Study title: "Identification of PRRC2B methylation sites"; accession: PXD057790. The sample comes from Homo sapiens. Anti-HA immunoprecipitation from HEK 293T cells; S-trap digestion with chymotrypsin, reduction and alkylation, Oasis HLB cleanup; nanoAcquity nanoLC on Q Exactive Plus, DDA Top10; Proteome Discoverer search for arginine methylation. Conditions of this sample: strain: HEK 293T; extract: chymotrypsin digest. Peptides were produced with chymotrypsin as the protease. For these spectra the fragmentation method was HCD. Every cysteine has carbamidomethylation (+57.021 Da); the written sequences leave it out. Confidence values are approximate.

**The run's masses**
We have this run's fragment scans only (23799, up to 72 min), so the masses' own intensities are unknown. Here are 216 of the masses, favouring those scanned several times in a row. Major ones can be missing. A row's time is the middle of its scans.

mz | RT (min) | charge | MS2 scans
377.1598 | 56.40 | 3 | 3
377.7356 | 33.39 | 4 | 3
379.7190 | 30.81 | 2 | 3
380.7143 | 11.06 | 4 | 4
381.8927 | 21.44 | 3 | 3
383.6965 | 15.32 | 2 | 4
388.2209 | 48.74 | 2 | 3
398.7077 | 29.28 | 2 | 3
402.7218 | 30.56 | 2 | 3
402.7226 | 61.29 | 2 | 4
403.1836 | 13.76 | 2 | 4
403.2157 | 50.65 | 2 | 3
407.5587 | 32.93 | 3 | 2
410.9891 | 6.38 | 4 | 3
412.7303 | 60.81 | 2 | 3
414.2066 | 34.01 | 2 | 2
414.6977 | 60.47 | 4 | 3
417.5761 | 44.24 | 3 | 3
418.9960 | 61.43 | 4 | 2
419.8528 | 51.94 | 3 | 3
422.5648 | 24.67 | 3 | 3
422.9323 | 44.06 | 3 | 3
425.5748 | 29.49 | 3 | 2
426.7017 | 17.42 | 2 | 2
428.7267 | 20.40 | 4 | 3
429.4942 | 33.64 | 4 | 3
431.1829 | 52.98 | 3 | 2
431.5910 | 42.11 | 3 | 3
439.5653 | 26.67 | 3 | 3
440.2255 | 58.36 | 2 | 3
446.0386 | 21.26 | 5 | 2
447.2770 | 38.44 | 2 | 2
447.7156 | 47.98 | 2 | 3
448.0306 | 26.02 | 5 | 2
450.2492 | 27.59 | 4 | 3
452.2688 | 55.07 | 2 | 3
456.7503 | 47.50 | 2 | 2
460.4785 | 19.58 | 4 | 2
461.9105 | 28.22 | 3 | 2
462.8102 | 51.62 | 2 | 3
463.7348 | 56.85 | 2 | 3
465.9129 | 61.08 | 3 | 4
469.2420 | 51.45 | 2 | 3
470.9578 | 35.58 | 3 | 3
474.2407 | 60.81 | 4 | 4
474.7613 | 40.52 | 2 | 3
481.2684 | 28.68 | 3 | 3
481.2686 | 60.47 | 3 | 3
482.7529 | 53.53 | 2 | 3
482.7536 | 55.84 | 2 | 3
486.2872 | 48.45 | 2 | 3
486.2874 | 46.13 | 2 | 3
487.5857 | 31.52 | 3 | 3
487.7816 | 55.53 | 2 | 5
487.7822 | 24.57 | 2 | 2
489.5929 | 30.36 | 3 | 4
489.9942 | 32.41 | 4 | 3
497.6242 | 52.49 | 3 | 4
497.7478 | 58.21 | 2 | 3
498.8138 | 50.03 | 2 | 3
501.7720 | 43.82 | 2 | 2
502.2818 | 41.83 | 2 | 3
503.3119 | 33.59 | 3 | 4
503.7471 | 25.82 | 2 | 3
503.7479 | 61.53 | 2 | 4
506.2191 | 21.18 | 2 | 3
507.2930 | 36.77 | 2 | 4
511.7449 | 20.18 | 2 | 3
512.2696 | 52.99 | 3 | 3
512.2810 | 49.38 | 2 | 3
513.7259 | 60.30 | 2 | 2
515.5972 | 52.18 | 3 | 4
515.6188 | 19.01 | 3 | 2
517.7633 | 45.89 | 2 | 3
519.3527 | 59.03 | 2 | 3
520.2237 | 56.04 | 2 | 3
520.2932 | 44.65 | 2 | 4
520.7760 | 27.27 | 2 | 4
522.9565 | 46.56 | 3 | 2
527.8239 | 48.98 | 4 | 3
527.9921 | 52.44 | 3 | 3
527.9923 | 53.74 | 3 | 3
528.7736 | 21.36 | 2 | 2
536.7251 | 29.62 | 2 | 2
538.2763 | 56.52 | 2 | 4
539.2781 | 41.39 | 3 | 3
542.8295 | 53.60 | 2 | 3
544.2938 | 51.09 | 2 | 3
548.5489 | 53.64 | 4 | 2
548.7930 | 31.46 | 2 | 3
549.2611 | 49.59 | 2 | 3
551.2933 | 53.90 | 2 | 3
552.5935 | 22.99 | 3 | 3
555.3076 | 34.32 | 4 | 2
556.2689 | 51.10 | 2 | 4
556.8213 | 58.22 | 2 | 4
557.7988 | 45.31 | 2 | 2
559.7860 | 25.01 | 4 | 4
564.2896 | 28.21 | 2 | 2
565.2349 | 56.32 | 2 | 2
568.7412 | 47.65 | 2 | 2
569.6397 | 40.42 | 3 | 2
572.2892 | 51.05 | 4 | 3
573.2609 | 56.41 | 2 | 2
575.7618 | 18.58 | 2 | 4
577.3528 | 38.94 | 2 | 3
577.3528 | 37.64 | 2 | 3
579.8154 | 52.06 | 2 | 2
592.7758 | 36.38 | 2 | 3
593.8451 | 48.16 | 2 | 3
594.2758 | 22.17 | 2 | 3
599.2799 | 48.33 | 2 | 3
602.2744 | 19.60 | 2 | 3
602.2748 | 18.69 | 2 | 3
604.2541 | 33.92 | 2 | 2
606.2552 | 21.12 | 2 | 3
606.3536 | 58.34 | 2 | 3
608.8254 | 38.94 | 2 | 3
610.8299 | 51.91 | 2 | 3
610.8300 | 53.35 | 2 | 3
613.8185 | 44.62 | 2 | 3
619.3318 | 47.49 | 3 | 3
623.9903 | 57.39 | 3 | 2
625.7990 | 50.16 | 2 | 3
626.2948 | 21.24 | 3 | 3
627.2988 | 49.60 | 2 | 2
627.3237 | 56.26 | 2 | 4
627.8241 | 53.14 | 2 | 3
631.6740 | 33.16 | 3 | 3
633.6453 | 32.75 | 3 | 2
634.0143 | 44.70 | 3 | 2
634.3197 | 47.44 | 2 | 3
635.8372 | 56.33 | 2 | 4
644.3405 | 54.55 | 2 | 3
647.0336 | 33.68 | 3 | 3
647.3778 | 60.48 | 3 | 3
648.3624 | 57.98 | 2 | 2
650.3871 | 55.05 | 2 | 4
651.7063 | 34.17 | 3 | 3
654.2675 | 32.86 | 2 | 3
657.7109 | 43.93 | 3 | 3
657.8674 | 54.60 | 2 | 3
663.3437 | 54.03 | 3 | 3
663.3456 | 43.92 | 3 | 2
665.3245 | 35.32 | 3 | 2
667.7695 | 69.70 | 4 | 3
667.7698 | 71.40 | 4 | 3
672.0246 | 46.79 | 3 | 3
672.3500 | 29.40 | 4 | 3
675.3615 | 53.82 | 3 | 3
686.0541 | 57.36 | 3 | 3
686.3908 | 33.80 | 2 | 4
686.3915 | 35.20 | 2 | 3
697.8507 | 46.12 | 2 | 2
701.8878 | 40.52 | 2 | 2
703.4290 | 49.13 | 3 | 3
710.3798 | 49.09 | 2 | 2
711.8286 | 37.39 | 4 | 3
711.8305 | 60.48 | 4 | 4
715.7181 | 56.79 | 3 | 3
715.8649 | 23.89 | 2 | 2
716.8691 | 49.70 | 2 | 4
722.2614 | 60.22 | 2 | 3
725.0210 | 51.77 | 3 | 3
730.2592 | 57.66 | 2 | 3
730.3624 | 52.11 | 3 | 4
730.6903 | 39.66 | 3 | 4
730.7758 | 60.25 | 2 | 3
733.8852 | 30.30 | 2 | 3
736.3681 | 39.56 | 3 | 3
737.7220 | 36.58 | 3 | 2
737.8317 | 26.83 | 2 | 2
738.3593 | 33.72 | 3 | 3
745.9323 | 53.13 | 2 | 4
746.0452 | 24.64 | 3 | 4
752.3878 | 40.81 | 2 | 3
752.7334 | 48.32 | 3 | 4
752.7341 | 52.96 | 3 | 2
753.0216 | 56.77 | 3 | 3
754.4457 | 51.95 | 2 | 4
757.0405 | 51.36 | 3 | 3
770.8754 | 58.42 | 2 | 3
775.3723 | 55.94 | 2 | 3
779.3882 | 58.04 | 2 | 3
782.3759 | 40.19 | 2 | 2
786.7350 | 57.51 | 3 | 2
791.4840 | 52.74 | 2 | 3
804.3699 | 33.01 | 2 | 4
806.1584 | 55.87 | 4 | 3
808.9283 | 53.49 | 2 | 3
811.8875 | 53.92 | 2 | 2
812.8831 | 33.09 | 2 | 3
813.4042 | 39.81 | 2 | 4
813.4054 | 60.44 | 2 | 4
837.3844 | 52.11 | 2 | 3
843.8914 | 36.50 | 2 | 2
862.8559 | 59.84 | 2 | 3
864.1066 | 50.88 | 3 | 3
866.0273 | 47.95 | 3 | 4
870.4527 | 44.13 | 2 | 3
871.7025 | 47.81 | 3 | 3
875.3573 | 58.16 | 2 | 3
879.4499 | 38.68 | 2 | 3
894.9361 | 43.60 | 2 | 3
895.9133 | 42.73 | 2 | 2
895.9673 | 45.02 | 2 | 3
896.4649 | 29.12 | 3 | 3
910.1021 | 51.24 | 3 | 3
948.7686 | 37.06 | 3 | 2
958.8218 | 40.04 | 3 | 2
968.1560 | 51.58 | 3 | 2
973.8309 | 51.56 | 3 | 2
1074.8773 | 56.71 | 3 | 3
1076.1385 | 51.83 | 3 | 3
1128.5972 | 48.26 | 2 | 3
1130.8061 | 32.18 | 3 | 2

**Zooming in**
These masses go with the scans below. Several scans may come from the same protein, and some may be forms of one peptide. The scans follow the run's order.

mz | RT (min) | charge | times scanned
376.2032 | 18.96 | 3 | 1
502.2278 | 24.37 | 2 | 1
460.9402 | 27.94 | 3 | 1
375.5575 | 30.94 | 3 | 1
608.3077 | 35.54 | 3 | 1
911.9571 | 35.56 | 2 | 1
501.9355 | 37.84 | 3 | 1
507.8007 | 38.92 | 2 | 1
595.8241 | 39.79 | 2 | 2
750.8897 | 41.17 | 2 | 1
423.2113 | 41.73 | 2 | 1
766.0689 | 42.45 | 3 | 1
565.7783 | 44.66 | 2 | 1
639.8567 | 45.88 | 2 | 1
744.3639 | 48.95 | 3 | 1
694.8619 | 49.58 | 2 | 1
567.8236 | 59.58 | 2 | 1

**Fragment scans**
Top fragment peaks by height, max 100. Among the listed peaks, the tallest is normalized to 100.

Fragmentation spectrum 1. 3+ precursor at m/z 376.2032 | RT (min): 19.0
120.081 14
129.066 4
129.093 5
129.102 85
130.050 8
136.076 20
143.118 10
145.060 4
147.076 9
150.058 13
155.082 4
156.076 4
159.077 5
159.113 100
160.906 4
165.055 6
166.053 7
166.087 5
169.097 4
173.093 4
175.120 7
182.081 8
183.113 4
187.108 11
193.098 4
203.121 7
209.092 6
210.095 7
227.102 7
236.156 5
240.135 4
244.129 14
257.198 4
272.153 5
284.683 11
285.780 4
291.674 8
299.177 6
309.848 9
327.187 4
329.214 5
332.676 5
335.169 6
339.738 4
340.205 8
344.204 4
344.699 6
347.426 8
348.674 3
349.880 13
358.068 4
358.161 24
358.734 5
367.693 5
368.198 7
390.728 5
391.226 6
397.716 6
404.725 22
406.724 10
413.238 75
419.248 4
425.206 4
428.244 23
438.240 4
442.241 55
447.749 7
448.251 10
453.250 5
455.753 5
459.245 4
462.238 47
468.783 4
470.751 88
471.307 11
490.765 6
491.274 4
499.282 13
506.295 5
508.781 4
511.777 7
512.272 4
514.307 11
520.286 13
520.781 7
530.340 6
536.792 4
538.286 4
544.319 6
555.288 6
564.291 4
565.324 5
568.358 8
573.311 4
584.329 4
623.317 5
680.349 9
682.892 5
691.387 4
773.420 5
Candidate: SVDTRRPAPQ
How sure: 0.99
Fragment ions: 147.08: y1, 244.13: y2, 413.24: y7²⁺, 470.75: y8²⁺, 520.29: y9²⁺, 187.11: b2, 406.72: b7²⁺, 442.24: b8²⁺, 490.77: b9²⁺, 129.07: y1-H2O, 130.05: y1-NH3, 227.10: y2-NH3, 404.73: y7-NH3²⁺, 462.24: y8-NH3²⁺, 511.78: y9-NH3²⁺, 169.10: b2-H2O, 397.72: b7-H2O²⁺, 159.11: a2

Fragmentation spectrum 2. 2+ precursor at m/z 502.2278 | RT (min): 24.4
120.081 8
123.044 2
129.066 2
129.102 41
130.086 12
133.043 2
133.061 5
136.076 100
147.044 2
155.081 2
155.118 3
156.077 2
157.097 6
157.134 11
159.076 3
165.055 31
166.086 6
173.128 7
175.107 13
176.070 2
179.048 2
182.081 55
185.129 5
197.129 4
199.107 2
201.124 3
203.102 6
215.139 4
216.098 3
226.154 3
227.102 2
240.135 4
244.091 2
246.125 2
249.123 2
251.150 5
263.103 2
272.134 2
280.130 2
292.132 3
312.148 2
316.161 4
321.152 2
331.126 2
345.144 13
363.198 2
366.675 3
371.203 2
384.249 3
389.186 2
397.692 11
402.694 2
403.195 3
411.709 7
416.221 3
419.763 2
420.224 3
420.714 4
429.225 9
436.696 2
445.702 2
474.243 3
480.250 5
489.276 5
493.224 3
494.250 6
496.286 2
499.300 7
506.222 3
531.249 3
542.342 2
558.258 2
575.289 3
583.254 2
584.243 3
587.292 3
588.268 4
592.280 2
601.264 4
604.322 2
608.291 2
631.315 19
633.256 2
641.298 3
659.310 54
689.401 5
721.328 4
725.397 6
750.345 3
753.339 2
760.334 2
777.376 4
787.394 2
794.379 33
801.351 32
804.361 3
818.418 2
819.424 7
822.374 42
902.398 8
Candidate: TTGRDGAYY
How sure: 0.99
Fragment ions: 182.08: y1, 345.14: y2, 801.35: y7, 902.40: y8, 203.10: b2, 416.22: b4, 531.25: b5, 588.27: b6, 659.31: b7, 822.37: b8, 641.30: b7-H2O, 321.15: b7-H2O²⁺, 804.36: b8-H2O, 175.11: a2, 631.32: a7, 794.38: a8, 493.22: prec-H2O²⁺, 129.07: internal GA, 159.08: internal TG, 244.09: internal DGA, 272.13: internal RD, 136.08: imm Y

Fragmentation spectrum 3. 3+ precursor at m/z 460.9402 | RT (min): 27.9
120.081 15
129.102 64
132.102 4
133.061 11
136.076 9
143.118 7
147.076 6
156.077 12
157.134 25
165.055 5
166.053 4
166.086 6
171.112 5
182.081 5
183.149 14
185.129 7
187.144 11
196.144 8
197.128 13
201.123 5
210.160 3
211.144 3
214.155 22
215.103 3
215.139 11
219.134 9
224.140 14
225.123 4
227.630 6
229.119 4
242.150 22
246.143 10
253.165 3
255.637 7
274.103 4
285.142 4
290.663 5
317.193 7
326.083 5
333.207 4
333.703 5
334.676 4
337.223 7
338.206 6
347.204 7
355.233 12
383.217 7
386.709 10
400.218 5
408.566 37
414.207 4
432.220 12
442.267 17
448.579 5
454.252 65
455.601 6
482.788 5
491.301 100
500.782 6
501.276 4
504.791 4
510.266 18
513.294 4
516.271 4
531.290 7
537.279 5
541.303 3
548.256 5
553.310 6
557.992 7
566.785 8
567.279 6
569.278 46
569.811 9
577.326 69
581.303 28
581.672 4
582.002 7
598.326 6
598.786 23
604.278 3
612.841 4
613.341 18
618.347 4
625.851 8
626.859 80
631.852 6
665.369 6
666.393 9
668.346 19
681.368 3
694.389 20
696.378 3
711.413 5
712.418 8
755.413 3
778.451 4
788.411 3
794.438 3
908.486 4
Candidate: KVGDLRVPGGRVQ
How sure: 0.99
Fragment ions: 147.08: y1, 246.14: y2, 613.34: y6, 491.30: y9²⁺, 577.33: y11²⁺, 626.86: y12²⁺, 400.22: b4, 229.12: y2-NH3, 482.79: y9-NH3²⁺, 618.35: y12-NH3²⁺, 210.16: b2-H2O, 211.14: b2-NH3

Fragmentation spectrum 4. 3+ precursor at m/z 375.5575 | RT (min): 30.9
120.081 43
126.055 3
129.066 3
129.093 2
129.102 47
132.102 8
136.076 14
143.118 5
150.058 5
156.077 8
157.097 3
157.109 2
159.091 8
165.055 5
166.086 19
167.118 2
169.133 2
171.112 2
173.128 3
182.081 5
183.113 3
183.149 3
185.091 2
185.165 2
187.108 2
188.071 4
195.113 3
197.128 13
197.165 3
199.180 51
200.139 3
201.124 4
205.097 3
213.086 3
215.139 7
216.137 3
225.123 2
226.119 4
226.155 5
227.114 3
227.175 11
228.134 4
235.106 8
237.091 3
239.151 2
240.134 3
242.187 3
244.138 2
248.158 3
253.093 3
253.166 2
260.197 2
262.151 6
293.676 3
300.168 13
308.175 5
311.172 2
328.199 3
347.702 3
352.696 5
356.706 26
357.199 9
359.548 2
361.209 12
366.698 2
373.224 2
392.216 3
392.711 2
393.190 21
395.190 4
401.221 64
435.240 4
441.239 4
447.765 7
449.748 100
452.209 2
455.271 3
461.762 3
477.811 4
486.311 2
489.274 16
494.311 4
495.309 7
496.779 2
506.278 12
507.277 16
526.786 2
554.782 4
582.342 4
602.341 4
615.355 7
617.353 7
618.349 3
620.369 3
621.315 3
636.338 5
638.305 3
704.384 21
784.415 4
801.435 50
Candidate: LLPPSKQRW
How sure: 0.99
Fragment ions: 205.10: y1, 617.35: y4, 704.38: y5, 352.70: y5²⁺, 801.44: y6, 401.22: y6²⁺, 449.75: y7²⁺, 300.17: y7³⁺, 227.18: b2, 784.42: y6-NH3, 392.22: y6-H2O²⁺, 392.71: y6-NH3²⁺, 441.24: y7-NH3²⁺, 199.18: a2, 159.09: imm W

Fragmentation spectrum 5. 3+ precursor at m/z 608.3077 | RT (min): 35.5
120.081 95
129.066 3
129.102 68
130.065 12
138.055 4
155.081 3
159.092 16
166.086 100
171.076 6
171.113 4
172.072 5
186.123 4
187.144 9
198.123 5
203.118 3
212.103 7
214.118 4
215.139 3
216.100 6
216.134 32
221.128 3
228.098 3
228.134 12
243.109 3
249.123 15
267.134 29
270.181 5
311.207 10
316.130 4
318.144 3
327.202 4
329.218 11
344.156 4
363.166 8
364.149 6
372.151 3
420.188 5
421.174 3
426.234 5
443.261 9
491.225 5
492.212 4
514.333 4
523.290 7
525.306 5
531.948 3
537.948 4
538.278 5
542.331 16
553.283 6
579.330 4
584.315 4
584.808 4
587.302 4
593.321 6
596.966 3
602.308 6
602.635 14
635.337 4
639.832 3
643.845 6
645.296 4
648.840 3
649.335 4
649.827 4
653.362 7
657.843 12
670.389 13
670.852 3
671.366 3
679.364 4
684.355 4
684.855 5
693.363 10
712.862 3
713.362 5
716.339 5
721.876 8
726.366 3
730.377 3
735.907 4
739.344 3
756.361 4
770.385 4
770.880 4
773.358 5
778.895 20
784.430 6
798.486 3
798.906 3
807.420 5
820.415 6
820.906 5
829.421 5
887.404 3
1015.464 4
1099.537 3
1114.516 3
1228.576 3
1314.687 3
Candidate: SKLNVQKSNWEAGNTF
How sure: 0.98
Fragment ions: 166.09: y1, 267.13: y2, 216.13: b2, 329.22: b3, 443.26: b4, 542.33: b5, 670.39: b6, 798.49: b7, 593.32: b10²⁺, 1314.69: b11, 657.84: b11²⁺, 693.36: b12²⁺, 721.88: b13²⁺, 778.90: b14²⁺, 829.42: b15²⁺, 249.12: y2-H2O, 363.17: y3-H2O, 364.15: y3-NH3, 420.19: y4-H2O, 421.17: y4-NH3, 491.23: y5-H2O, 492.21: y5-NH3, 739.34: y13-NH3²⁺, 198.12: b2-H2O, 311.21: b3-H2O, 426.23: b4-NH3, 525.31: b5-NH3, 653.36: b6-NH3, 584.32: b10-H2O²⁺, 584.81: b10-NH3²⁺, 648.84: b11-H2O²⁺, 649.34: b11-NH3²⁺, 684.36: b12-H2O²⁺, 684.86: b12-NH3²⁺, 712.86: b13-H2O²⁺, 713.36: b13-NH3²⁺, 770.39: b14-NH3²⁺, 820.42: b15-H2O²⁺, 820.91: b15-NH3²⁺, 514.33: a5, 602.31: prec-H2O³⁺, 602.64: prec-NH3³⁺, 129.07: internal AG, 172.07: internal GN, 186.12: internal NV-CO, 214.12: internal NV, 216.10: internal NT, 228.13: internal LN, 243.11: internal AGN, 316.13: internal WE, 327.20: internal LNV, 344.16: internal AGNT, 372.15: internal EAGN, 120.08: imm F, 159.09: imm W, 770.88: b14-NH3²⁺ 13C

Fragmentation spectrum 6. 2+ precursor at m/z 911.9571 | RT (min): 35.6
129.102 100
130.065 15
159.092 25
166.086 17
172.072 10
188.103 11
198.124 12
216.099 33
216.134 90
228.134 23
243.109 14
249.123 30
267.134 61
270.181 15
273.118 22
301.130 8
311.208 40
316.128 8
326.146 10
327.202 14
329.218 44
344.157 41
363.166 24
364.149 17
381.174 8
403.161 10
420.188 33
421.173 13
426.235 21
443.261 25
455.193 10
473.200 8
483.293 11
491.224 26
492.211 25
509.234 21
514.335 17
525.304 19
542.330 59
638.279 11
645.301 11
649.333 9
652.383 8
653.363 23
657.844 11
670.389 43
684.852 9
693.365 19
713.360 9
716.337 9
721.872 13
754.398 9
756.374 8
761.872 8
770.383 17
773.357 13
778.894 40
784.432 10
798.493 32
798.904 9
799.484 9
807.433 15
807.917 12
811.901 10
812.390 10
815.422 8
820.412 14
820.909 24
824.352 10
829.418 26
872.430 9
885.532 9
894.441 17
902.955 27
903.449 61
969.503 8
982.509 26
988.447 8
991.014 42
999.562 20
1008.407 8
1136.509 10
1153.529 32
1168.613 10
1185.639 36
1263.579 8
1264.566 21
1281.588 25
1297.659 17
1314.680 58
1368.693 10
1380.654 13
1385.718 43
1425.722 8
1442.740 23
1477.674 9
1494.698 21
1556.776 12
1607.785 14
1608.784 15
Same neutral mass as scan 5, in a different charge state and at about the same time. Recurring here: scan 5's b11, b11²⁺, b12²⁺, b13²⁺, b14²⁺, b15²⁺, y1 and y2.
Candidate: SKLNVQKSNWEAGNTF
How sure: 0.99
Fragment ions: 166.09: y1, 267.13: y2, 381.17: y3, 509.23: y5, 638.28: y6, 824.35: y7, 1153.53: y10, 1281.59: y11, 1380.65: y12, 1494.70: y13, 1607.79: y14, 216.13: b2, 329.22: b3, 443.26: b4, 542.33: b5, 670.39: b6, 999.56: b9, 1185.64: b10, 1314.68: b11, 657.84: b11²⁺, 1385.72: b12, 693.37: b12²⁺, 1442.74: b13, 721.87: b13²⁺, 1556.78: b14, 778.89: b14²⁺, 829.42: b15²⁺, 249.12: y2-H2O, 363.17: y3-H2O, 364.15: y3-NH3, 420.19: y4-H2O, 421.17: y4-NH3, 491.22: y5-H2O, 492.21: y5-NH3, 1008.41: y9-NH3, 1136.51: y10-NH3, 1263.58: y11-H2O, 1264.57: y11-NH3, 1477.67: y13-NH3, 198.12: b2-H2O, 311.21: b3-H2O, 426.24: b4-NH3, 525.30: b5-NH3, 652.38: b6-H2O, 653.36: b6-NH3, 1168.61: b10-NH3, 1297.66: b11-NH3, 649.33: b11-NH3²⁺, 1368.69: b12-NH3, 684.85: b12-NH3²⁺, 1425.72: b13-NH3, 713.36: b13-NH3²⁺, 770.38: b14-NH3²⁺, 820.41: b15-H2O²⁺, 820.91: b15-NH3²⁺, 514.34: a5, 902.96: prec-H2O²⁺, 903.45: prec-NH3²⁺, 172.07: internal GN, 188.10: internal NT-CO, 216.10: internal NT, 228.13: internal LN, 243.11: internal AGN, 273.12: internal GNT, 301.13: internal NW, 316.13: internal WE, 327.20: internal LNV, 344.16: internal AGNT, 159.09: imm W, 1608.78: y14 13C

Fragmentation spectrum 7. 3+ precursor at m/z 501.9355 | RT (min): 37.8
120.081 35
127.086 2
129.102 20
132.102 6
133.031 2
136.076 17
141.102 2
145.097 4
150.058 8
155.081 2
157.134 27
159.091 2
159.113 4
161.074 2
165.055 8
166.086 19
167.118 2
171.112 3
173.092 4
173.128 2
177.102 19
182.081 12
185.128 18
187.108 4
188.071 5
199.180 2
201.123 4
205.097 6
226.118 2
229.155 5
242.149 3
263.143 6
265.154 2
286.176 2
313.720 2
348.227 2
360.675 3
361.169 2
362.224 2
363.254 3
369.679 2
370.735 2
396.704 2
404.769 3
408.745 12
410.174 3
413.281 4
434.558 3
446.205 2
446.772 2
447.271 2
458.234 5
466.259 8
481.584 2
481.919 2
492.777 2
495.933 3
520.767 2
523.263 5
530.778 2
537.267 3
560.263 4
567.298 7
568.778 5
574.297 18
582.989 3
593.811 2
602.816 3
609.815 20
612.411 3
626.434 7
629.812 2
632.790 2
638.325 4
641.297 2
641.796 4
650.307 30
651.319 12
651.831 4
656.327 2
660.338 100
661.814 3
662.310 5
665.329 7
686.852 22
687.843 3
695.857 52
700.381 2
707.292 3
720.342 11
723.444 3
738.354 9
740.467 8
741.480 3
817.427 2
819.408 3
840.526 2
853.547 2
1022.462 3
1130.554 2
Candidate: LATASEDRSVRIW
How sure: 0.99
Fragment ions: 205.10: y1, 408.75: y6²⁺, 466.26: y7²⁺, 530.78: y8²⁺, 574.30: y9²⁺, 609.82: y10²⁺, 660.34: y11²⁺, 695.86: y12²⁺, 185.13: b2, 286.18: b3, 593.81: b11²⁺, 1130.55: y9-NH3, 651.83: y11-NH3²⁺, 686.85: y12-H2O²⁺, 167.12: b2-H2O, 157.13: a2, 495.93: prec-H2O³⁺, 145.10: internal AT-CO, 155.08: internal AT-H2O, 159.11: internal SV-CO, 173.09: internal AT, 187.11: internal SV, 458.23: internal DRSV, 159.09: imm W

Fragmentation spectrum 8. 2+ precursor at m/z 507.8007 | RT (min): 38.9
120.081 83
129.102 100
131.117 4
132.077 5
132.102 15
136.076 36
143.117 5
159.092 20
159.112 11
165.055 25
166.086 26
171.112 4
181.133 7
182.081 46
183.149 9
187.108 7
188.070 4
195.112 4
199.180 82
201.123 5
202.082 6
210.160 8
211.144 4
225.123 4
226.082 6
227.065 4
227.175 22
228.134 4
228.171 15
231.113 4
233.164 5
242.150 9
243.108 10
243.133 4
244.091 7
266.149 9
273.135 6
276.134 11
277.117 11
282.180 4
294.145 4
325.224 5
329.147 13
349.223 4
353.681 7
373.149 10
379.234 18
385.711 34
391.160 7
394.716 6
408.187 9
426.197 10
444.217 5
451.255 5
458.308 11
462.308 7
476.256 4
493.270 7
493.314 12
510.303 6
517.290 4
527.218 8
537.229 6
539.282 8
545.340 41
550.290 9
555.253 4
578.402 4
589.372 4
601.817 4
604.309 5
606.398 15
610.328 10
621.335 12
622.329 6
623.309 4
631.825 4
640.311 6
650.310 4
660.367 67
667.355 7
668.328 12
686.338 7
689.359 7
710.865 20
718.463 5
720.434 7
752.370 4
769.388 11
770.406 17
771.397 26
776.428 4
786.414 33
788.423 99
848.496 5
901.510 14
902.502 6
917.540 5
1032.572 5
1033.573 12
Candidate: LLQDSGRIL
How sure: 0.99
Fragment ions: 132.10: y1, 458.31: y4, 545.34: y5, 660.37: y6, 788.42: y7, 394.72: y7²⁺, 901.51: y8, 451.26: y8²⁺, 227.18: b2, 385.71: b7²⁺, 771.40: y7-NH3, 539.28: b5-H2O, 199.18: a2
Another precursor seems to contribute: KVPPAINQF/2 at m/z 507.29, with 166.09: y1, 228.17: b2, 294.15: y2, 325.22: b3, 408.19: y3, 493.31: b5, 606.40: b6, 689.36: y6, 786.41: y7, 848.50: b8

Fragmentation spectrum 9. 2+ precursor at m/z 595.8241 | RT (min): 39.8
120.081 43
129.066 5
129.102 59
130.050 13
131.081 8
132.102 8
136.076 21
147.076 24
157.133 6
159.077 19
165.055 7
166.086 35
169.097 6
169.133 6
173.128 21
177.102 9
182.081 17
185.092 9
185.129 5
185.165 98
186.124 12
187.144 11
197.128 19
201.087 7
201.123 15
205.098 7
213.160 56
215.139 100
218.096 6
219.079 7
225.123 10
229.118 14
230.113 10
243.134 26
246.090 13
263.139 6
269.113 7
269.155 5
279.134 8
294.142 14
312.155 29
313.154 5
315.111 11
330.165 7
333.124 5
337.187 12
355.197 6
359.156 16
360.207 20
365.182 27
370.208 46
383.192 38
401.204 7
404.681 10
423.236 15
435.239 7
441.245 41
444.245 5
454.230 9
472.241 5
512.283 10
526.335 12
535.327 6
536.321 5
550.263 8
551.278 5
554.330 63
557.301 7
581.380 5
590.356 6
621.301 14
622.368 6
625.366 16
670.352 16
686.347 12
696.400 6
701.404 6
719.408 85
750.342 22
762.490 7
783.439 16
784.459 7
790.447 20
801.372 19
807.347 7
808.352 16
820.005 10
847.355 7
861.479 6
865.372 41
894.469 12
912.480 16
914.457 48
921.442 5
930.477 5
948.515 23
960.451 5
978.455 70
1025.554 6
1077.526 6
Candidate: EISAAPSGKAIF
How sure: 0.99
Fragment ions: 166.09: y1, 535.33: y5, 719.41: y7, 360.21: y7²⁺, 790.45: y8, 861.48: y9, 948.52: y10, 243.13: b2, 330.17: b3, 401.20: b4, 472.24: b5, 912.48: b10, 1025.55: b11, 701.40: y7-H2O, 225.12: b2-H2O, 312.16: b3-H2O, 383.19: b4-H2O, 454.23: b5-H2O, 551.28: b6-H2O, 894.47: b10-H2O, 215.14: a2, 444.25: a5, 230.11: internal SAA, 370.21: internal PSGK, 441.25: internal PSGKA, 554.33: internal PSGKAI, 120.08: imm F

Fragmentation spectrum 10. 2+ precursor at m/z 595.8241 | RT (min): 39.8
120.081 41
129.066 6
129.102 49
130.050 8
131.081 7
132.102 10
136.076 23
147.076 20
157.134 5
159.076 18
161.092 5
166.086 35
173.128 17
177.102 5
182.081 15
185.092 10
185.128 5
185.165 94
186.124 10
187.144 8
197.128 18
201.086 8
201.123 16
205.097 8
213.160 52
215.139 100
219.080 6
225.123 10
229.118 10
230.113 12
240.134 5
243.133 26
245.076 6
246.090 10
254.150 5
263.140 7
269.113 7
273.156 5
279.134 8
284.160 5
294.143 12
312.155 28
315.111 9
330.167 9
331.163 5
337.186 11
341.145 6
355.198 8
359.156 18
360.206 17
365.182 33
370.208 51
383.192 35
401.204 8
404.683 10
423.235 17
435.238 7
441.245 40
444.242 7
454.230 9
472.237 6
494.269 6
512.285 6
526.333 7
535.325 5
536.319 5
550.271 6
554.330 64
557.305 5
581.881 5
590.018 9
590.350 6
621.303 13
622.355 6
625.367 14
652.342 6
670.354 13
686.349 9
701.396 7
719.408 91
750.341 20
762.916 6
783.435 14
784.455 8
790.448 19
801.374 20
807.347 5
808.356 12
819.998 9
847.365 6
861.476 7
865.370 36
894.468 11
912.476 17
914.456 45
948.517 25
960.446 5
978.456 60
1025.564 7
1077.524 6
Same precursor as scan 9 and at about the same time. The peaks in common include scan 9's b11, y1, y5, y7, y7²⁺, y8, y9 and y10.
Candidate: EISAAPSGKAIF
How sure: 0.99
Fragment ions: 166.09: y1, 535.33: y5, 622.36: y6, 719.41: y7, 360.21: y7²⁺, 790.45: y8, 861.48: y9, 948.52: y10, 243.13: b2, 330.17: b3, 401.20: b4, 472.24: b5, 912.48: b10, 1025.56: b11, 701.40: y7-H2O, 225.12: b2-H2O, 312.16: b3-H2O, 383.19: b4-H2O, 454.23: b5-H2O, 894.47: b10-H2O, 215.14: a2, 444.24: a5, 230.11: internal SAA, 240.13: internal AAP, 273.16: internal SGK, 370.21: internal PSGK, 441.25: internal PSGKA, 554.33: internal PSGKAI, 120.08: imm F

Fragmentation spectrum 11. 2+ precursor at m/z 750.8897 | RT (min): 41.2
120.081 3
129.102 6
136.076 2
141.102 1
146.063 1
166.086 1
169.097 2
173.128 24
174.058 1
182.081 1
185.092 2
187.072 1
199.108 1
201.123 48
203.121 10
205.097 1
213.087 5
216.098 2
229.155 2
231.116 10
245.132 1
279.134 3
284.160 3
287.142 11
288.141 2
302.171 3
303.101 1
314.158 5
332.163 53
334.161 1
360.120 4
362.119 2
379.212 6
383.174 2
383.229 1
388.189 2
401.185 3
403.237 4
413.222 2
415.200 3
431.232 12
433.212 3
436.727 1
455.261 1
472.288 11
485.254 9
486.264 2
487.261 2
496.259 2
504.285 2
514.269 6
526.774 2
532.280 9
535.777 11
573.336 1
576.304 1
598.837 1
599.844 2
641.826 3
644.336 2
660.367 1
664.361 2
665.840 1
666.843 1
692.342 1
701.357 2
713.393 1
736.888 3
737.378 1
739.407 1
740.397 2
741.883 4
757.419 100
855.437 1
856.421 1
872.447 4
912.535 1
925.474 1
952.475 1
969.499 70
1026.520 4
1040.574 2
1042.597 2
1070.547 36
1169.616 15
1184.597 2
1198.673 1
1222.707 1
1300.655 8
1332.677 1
Candidate: SIMVTPDPSTPSRL
How sure: 0.99
Fragment ions: 472.29: y4, 573.34: y5, 660.37: y6, 757.42: y7, 379.21: y7²⁺, 872.45: y8, 436.73: y8²⁺, 969.50: y9, 485.25: y9²⁺, 1070.55: y10, 535.78: y10²⁺, 1169.62: y11, 1300.66: y12, 201.12: b2, 332.16: b3, 431.23: b4, 532.28: b5, 455.26: y4-NH3, 739.41: y7-H2O, 740.40: y7-NH3, 952.48: y9-NH3, 526.77: y10-H2O²⁺, 576.30: y11-H2O²⁺, 641.83: y12-H2O²⁺, 413.22: b4-H2O, 514.27: b5-H2O, 173.13: a2, 403.24: a4, 504.29: a5, 741.88: prec-H2O²⁺, 185.09: internal PS, 199.11: internal TP, 203.12: internal MV-CO, 213.09: internal PD, 231.12: internal MV, 245.13: internal IM

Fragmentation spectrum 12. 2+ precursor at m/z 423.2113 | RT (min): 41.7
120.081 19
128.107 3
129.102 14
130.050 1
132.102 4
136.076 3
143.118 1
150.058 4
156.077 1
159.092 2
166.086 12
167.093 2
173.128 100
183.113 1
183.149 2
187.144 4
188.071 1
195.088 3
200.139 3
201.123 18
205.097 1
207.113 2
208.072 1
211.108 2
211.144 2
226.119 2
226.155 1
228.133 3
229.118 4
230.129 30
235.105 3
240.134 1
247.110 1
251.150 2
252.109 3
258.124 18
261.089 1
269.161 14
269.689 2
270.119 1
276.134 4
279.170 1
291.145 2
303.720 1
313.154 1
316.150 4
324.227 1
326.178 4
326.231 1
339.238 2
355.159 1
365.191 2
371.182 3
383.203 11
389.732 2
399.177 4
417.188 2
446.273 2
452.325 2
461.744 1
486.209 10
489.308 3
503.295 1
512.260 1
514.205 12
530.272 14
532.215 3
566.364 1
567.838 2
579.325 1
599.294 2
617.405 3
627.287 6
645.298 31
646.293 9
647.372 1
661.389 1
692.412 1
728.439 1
Candidate: SLDFGGHL
How sure: 0.98
Fragment ions: 132.10: y1, 269.16: y2, 326.18: y3, 383.20: y4, 530.27: y5, 645.30: y6, 201.12: b2, 316.15: b3, 251.15: y2-H2O, 365.19: y4-H2O, 627.29: y6-H2O, 183.11: b2-H2O, 173.13: a2, 167.09: internal GH-CO, 195.09: internal GH, 205.10: internal FG, 229.12: internal LD, 252.11: internal GGH, 399.18: internal FGGH, 120.08: imm F

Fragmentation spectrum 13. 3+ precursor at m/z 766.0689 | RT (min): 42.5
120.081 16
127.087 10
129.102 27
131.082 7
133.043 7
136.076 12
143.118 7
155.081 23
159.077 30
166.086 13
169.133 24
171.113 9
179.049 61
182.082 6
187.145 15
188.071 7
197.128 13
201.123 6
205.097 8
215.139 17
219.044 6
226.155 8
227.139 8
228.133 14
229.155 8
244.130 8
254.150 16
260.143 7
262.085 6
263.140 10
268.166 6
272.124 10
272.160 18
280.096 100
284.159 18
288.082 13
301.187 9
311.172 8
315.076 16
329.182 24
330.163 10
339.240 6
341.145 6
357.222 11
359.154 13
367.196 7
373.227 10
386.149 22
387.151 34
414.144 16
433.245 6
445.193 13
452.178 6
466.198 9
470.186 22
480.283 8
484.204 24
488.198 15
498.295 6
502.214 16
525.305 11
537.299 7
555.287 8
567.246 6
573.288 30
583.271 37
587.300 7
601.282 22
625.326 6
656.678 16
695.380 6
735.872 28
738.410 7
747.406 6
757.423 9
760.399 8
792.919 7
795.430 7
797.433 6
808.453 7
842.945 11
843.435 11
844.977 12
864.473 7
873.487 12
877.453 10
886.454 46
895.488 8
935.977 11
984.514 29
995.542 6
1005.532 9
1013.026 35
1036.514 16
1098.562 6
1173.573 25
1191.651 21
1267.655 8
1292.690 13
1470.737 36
Candidate: TGLGPVSTLPSLHGKQGVTSVTC
How sure: 0.99
Fragment ions: 179.05: y1, 280.10: y2, 466.20: y4, 567.25: y5, 1036.51: y10, 1173.57: y11, 1470.74: y14, 735.87: y14²⁺, 842.95: y16²⁺, 886.45: y17²⁺, 984.51: y19²⁺, 1013.03: y20²⁺, 159.08: b2, 272.16: b3, 329.18: b4, 525.31: b6, 262.09: y2-H2O, 877.45: y17-H2O²⁺, 254.15: b3-H2O, 311.17: b4-H2O, 808.45: b9-H2O, 131.08: a2, 301.19: a4, 760.40: prec-NH3³⁺, 228.13: internal GLG, 268.17: internal LGP, 284.16: internal PVS, 498.30: internal PVSTL, 133.04: imm C(cam)

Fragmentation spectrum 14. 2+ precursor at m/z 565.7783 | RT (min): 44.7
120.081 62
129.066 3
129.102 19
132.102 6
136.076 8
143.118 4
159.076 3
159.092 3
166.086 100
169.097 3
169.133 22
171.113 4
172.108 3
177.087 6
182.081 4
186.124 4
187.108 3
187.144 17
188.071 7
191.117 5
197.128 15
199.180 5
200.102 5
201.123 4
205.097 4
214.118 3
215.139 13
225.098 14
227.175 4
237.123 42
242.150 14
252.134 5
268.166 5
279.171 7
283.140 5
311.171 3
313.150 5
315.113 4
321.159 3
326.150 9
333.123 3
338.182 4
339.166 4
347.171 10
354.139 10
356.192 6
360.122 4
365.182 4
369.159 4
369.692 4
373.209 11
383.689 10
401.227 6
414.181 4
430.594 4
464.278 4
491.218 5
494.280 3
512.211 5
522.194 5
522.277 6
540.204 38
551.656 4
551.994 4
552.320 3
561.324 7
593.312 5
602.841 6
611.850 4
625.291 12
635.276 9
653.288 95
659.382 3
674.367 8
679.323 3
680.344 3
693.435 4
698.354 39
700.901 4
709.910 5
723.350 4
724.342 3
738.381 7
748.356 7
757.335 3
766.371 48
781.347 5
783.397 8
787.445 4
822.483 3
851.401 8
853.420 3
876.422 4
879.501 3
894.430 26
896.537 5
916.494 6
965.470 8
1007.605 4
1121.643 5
Candidate: SHEGEILQAF
How sure: 0.99
Fragment ions: 166.09: y1, 237.12: y2, 365.18: y3, 225.10: b2, 354.14: b3, 540.20: b5, 653.29: b6, 766.37: b7, 383.69: b7²⁺, 894.43: b8, 965.47: b9, 347.17: y3-H2O, 522.19: b5-H2O, 635.28: b6-H2O, 748.36: b7-H2O, 876.42: b8-H2O, 512.21: a5, 625.29: a6, 738.38: a7, 172.11: internal QA-CO, 199.18: internal IL-CO, 200.10: internal QA, 227.18: internal IL, 242.15: internal LQ, 120.08: imm F

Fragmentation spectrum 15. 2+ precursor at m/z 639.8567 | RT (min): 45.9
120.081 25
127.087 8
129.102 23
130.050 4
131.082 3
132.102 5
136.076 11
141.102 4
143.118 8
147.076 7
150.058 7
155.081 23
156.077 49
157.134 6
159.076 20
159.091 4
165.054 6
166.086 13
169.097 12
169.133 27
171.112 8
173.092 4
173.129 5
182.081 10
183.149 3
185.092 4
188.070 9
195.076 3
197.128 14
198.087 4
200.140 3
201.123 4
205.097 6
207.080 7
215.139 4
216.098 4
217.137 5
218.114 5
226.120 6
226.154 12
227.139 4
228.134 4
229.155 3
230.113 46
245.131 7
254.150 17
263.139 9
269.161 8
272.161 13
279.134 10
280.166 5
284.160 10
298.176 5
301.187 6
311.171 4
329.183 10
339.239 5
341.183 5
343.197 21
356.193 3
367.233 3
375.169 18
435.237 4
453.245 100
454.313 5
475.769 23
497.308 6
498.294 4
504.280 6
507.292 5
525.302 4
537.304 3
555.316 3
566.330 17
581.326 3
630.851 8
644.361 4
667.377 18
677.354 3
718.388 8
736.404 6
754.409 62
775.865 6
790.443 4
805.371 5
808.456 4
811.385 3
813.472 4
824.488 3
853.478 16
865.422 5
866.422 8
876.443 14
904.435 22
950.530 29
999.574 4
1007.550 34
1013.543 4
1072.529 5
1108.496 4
Relative to scan 13, the neutral mass is about 1017.49 Da lighter. The peaks in common include scan 13's b2, b3, b4 and b6. Moved by the same mass, divided by the ion's charge: that scan's y14 to 453.25 (y4 here), y19²⁺ to 475.77 (y9²⁺ here), y20²⁺ to 504.28 (y10²⁺ here).
Candidate: TGLGPVSTLPSLH
How sure: 0.99
Fragment ions: 156.08: y1, 269.16: y2, 356.19: y3, 453.25: y4, 566.33: y5, 667.38: y6, 754.41: y7, 853.48: y8, 950.53: y9, 475.77: y9²⁺, 1007.55: y10, 504.28: y10²⁺, 159.08: b2, 272.16: b3, 329.18: b4, 525.30: b6, 435.24: y4-H2O, 736.40: y7-H2O, 254.15: b3-H2O, 311.17: b4-H2O, 507.29: b6-H2O, 808.46: b9-H2O, 131.08: a2, 301.19: a4, 497.31: a6, 630.85: prec-H2O²⁺, 127.09: internal GP-CO, 143.12: internal GL-CO, 155.08: internal GP, 169.13: internal PV-CO, 171.11: internal GL, 173.13: internal SL-CO, 185.09: internal PS, 197.13: internal PV, 201.12: internal SL, 215.14: internal TL, 228.13: internal GLG, 280.17: internal LPS-H2O, 284.16: internal PVS, 298.18: internal LPS, 341.18: internal GPVS, 367.23: internal LGPV, 498.29: internal PVSTL

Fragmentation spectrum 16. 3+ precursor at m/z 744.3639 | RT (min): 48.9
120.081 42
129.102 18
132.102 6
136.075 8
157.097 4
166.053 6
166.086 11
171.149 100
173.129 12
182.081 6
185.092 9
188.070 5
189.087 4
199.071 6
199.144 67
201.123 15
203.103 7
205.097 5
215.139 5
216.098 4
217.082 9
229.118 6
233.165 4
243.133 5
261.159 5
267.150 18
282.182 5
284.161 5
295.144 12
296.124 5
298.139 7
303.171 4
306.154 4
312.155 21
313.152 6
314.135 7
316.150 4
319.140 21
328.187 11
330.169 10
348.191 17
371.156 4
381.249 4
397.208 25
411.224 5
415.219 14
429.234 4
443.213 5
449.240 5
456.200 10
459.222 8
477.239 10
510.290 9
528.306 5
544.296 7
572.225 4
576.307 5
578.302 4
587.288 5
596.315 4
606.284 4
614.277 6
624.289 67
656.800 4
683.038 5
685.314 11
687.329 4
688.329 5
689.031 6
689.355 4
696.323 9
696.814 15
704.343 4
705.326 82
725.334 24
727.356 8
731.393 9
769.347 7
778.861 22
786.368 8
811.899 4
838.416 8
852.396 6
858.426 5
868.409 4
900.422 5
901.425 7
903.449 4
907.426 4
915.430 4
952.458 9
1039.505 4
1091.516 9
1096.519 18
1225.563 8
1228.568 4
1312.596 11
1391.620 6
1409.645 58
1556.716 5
Candidate: VVESIFFPSEGSNLTPAHHY
How sure: 0.99
Fragment ions: 182.08: y1, 319.14: y2, 456.20: y3, 624.29: y5, 725.33: y6, 838.42: y7, 952.46: y8, 1039.51: y9, 1096.52: y10, 1225.56: y11, 1312.60: y12, 656.80: y12²⁺, 1409.65: y13, 705.33: y13²⁺, 1556.72: y14, 778.86: y14²⁺, 852.40: y15²⁺, 199.14: b2, 328.19: b3, 415.22: b4, 528.31: b5, 696.32: y13-H2O²⁺, 696.81: y13-NH3²⁺, 900.42: y16-NH3²⁺, 397.21: b4-H2O, 510.29: b5-H2O, 171.15: a2, 157.10: internal PS-CO, 173.13: internal SI-CO, 185.09: internal PS, 189.09: internal ES-CO, 199.07: internal ES-H2O, 201.12: internal SI, 215.14: internal LT, 217.08: internal ES, 229.12: internal VE, 233.17: internal IF-CO, 261.16: internal IF, 267.15: internal FF-CO, 295.14: internal FF, 296.12: internal PSE-H2O, 298.14: internal VES-H2O, 306.15: internal PAH, 312.16: internal ESI-H2O, 314.14: internal PSE, 316.15: internal VES, 330.17: internal ESI, 348.19: internal SIF, 371.16: internal PSEG, 429.23: internal VESI, 443.21: internal PAHH, 120.08: imm F, 136.08: imm Y

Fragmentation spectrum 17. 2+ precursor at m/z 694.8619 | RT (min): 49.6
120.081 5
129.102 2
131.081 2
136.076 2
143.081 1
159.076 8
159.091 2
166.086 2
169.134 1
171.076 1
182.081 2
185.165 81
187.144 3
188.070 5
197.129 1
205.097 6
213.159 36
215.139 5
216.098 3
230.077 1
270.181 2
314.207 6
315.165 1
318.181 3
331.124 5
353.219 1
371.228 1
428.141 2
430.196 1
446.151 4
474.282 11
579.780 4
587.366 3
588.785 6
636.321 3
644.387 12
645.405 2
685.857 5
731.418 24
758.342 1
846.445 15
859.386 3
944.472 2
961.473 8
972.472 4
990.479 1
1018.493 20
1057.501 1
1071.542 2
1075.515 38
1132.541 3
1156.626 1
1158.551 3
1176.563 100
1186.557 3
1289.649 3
Candidate: VITGGDDSGIRLW
How sure: 0.99
Fragment ions: 205.10: y1, 318.18: y2, 474.28: y3, 587.37: y4, 644.39: y5, 731.42: y6, 846.45: y7, 961.47: y8, 1018.49: y9, 1075.52: y10, 1176.56: y11, 588.79: y11²⁺, 1289.65: y12, 213.16: b2, 314.21: b3, 371.23: b4, 1071.54: b11, 1057.50: y10-H2O, 1158.55: y11-H2O, 579.78: y11-H2O²⁺, 636.32: y12-H2O²⁺, 353.22: b4-H2O, 185.17: a2, 685.86: prec-H2O²⁺, 131.08: internal TG-CO, 159.08: internal TG, 187.14: internal IT-CO, 197.13: internal IT-H2O, 215.14: internal IT, 216.10: internal TGG, 230.08: internal GGD, 331.12: internal TGGD, 159.09: imm W

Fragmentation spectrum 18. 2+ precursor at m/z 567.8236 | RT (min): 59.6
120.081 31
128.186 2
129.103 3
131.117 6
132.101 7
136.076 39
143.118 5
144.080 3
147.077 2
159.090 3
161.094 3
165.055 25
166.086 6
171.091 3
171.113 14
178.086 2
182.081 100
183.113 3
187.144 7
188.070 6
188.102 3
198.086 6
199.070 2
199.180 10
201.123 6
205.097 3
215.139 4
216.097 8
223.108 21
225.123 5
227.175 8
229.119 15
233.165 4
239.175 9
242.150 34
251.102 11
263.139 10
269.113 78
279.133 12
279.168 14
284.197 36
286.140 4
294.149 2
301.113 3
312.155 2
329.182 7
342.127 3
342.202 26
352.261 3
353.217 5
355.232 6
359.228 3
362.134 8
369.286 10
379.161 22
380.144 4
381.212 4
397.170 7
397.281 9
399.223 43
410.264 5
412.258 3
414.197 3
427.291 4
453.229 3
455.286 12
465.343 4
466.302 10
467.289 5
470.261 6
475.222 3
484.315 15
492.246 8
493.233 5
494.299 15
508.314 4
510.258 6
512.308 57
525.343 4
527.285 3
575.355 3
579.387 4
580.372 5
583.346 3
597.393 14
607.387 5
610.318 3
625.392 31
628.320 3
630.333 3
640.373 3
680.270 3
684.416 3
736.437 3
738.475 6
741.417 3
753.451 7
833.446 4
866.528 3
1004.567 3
Candidate: IGIIDILQSY
How sure: 0.99
Fragment ions: 182.08: y1, 269.11: y2, 397.17: y3, 510.26: y4, 171.11: b2, 284.20: b3, 397.28: b4, 512.31: b5, 625.39: b6, 738.48: b7, 866.53: b8, 251.10: y2-H2O, 379.16: y3-H2O, 380.14: y3-NH3, 492.25: y4-H2O, 493.23: y4-NH3, 833.45: y7-H2O, 494.30: b5-H2O, 607.39: b6-H2O, 143.12: a2, 369.29: a4, 484.32: a5, 597.39: a6, 188.10: internal QS-CO, 198.09: internal QS-H2O, 199.18: internal II-CO, 201.12: internal ID-CO, 216.10: internal QS, 227.18: internal II, 229.12: internal ID, 242.15: internal LQ, 329.18: internal LQS, 342.20: internal IID, 355.23: internal ILQ, 399.22: internal GIID, 455.29: internal IIDI, 470.26: internal DILQ, 136.08: imm Y

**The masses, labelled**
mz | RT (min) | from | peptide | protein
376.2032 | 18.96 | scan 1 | SVDTRRPAPQ | PIP5K1A (or a close relative)
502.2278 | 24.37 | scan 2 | TTGRDGAYY | WDR6
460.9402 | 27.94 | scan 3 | KVGDLRVPGGRVQ | WDR6
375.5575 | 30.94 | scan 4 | LLPPSKQRW | WDR6
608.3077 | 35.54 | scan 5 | SKLNVQKSNWEAGNTF | -
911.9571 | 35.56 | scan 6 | SKLNVQKSNWEAGNTF | -
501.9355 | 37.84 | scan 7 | LATASEDRSVRIW | WDR6
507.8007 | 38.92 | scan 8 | LLQDSGRIL | WDR6
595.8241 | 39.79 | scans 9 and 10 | EISAAPSGKAIF | WDR6
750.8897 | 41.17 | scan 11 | SIMVTPDPSTPSRL | WDR6
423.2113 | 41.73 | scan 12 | SLDFGGHL | WDR6
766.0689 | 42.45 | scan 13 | TGLGPVSTLPSLHGKQGVTSVTC | WDR6
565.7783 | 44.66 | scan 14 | SHEGEILQAF | WDR6
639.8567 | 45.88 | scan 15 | TGLGPVSTLPSLH | WDR6
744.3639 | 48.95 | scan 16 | VVESIFFPSEGSNLTPAHHY | PIP5K1A
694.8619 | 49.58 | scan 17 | VITGGDDSGIRLW | WDR6
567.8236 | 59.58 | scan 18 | IGIIDILQSY | PIP5K1A (or a close relative)

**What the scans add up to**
- Scans 1, 16 and 18: 3 peptides of Phosphatidylinositol 4-phosphate 5-kinase type-1 alpha (PIP5K1A, Q99755). These scans cover residues 115-134, 347-356 and 400-409 of its 562 residues. 2 of the peptides could also come from a close relative.
- Scans 2, 3, 4, 7, 8, 9, 10, 11, 12, 13, 14, 15 and 17: 12 peptides of tRNA (34-2'-O)-methyltransferase regulator WDR6 (WDR6, Q9NNW5). These scans cover residues 43-50, 224-249, 284-293, 313-325, 466-477, 485-493, 555-577, 584-592, 815-828 and 892-900 of its 1121 residues.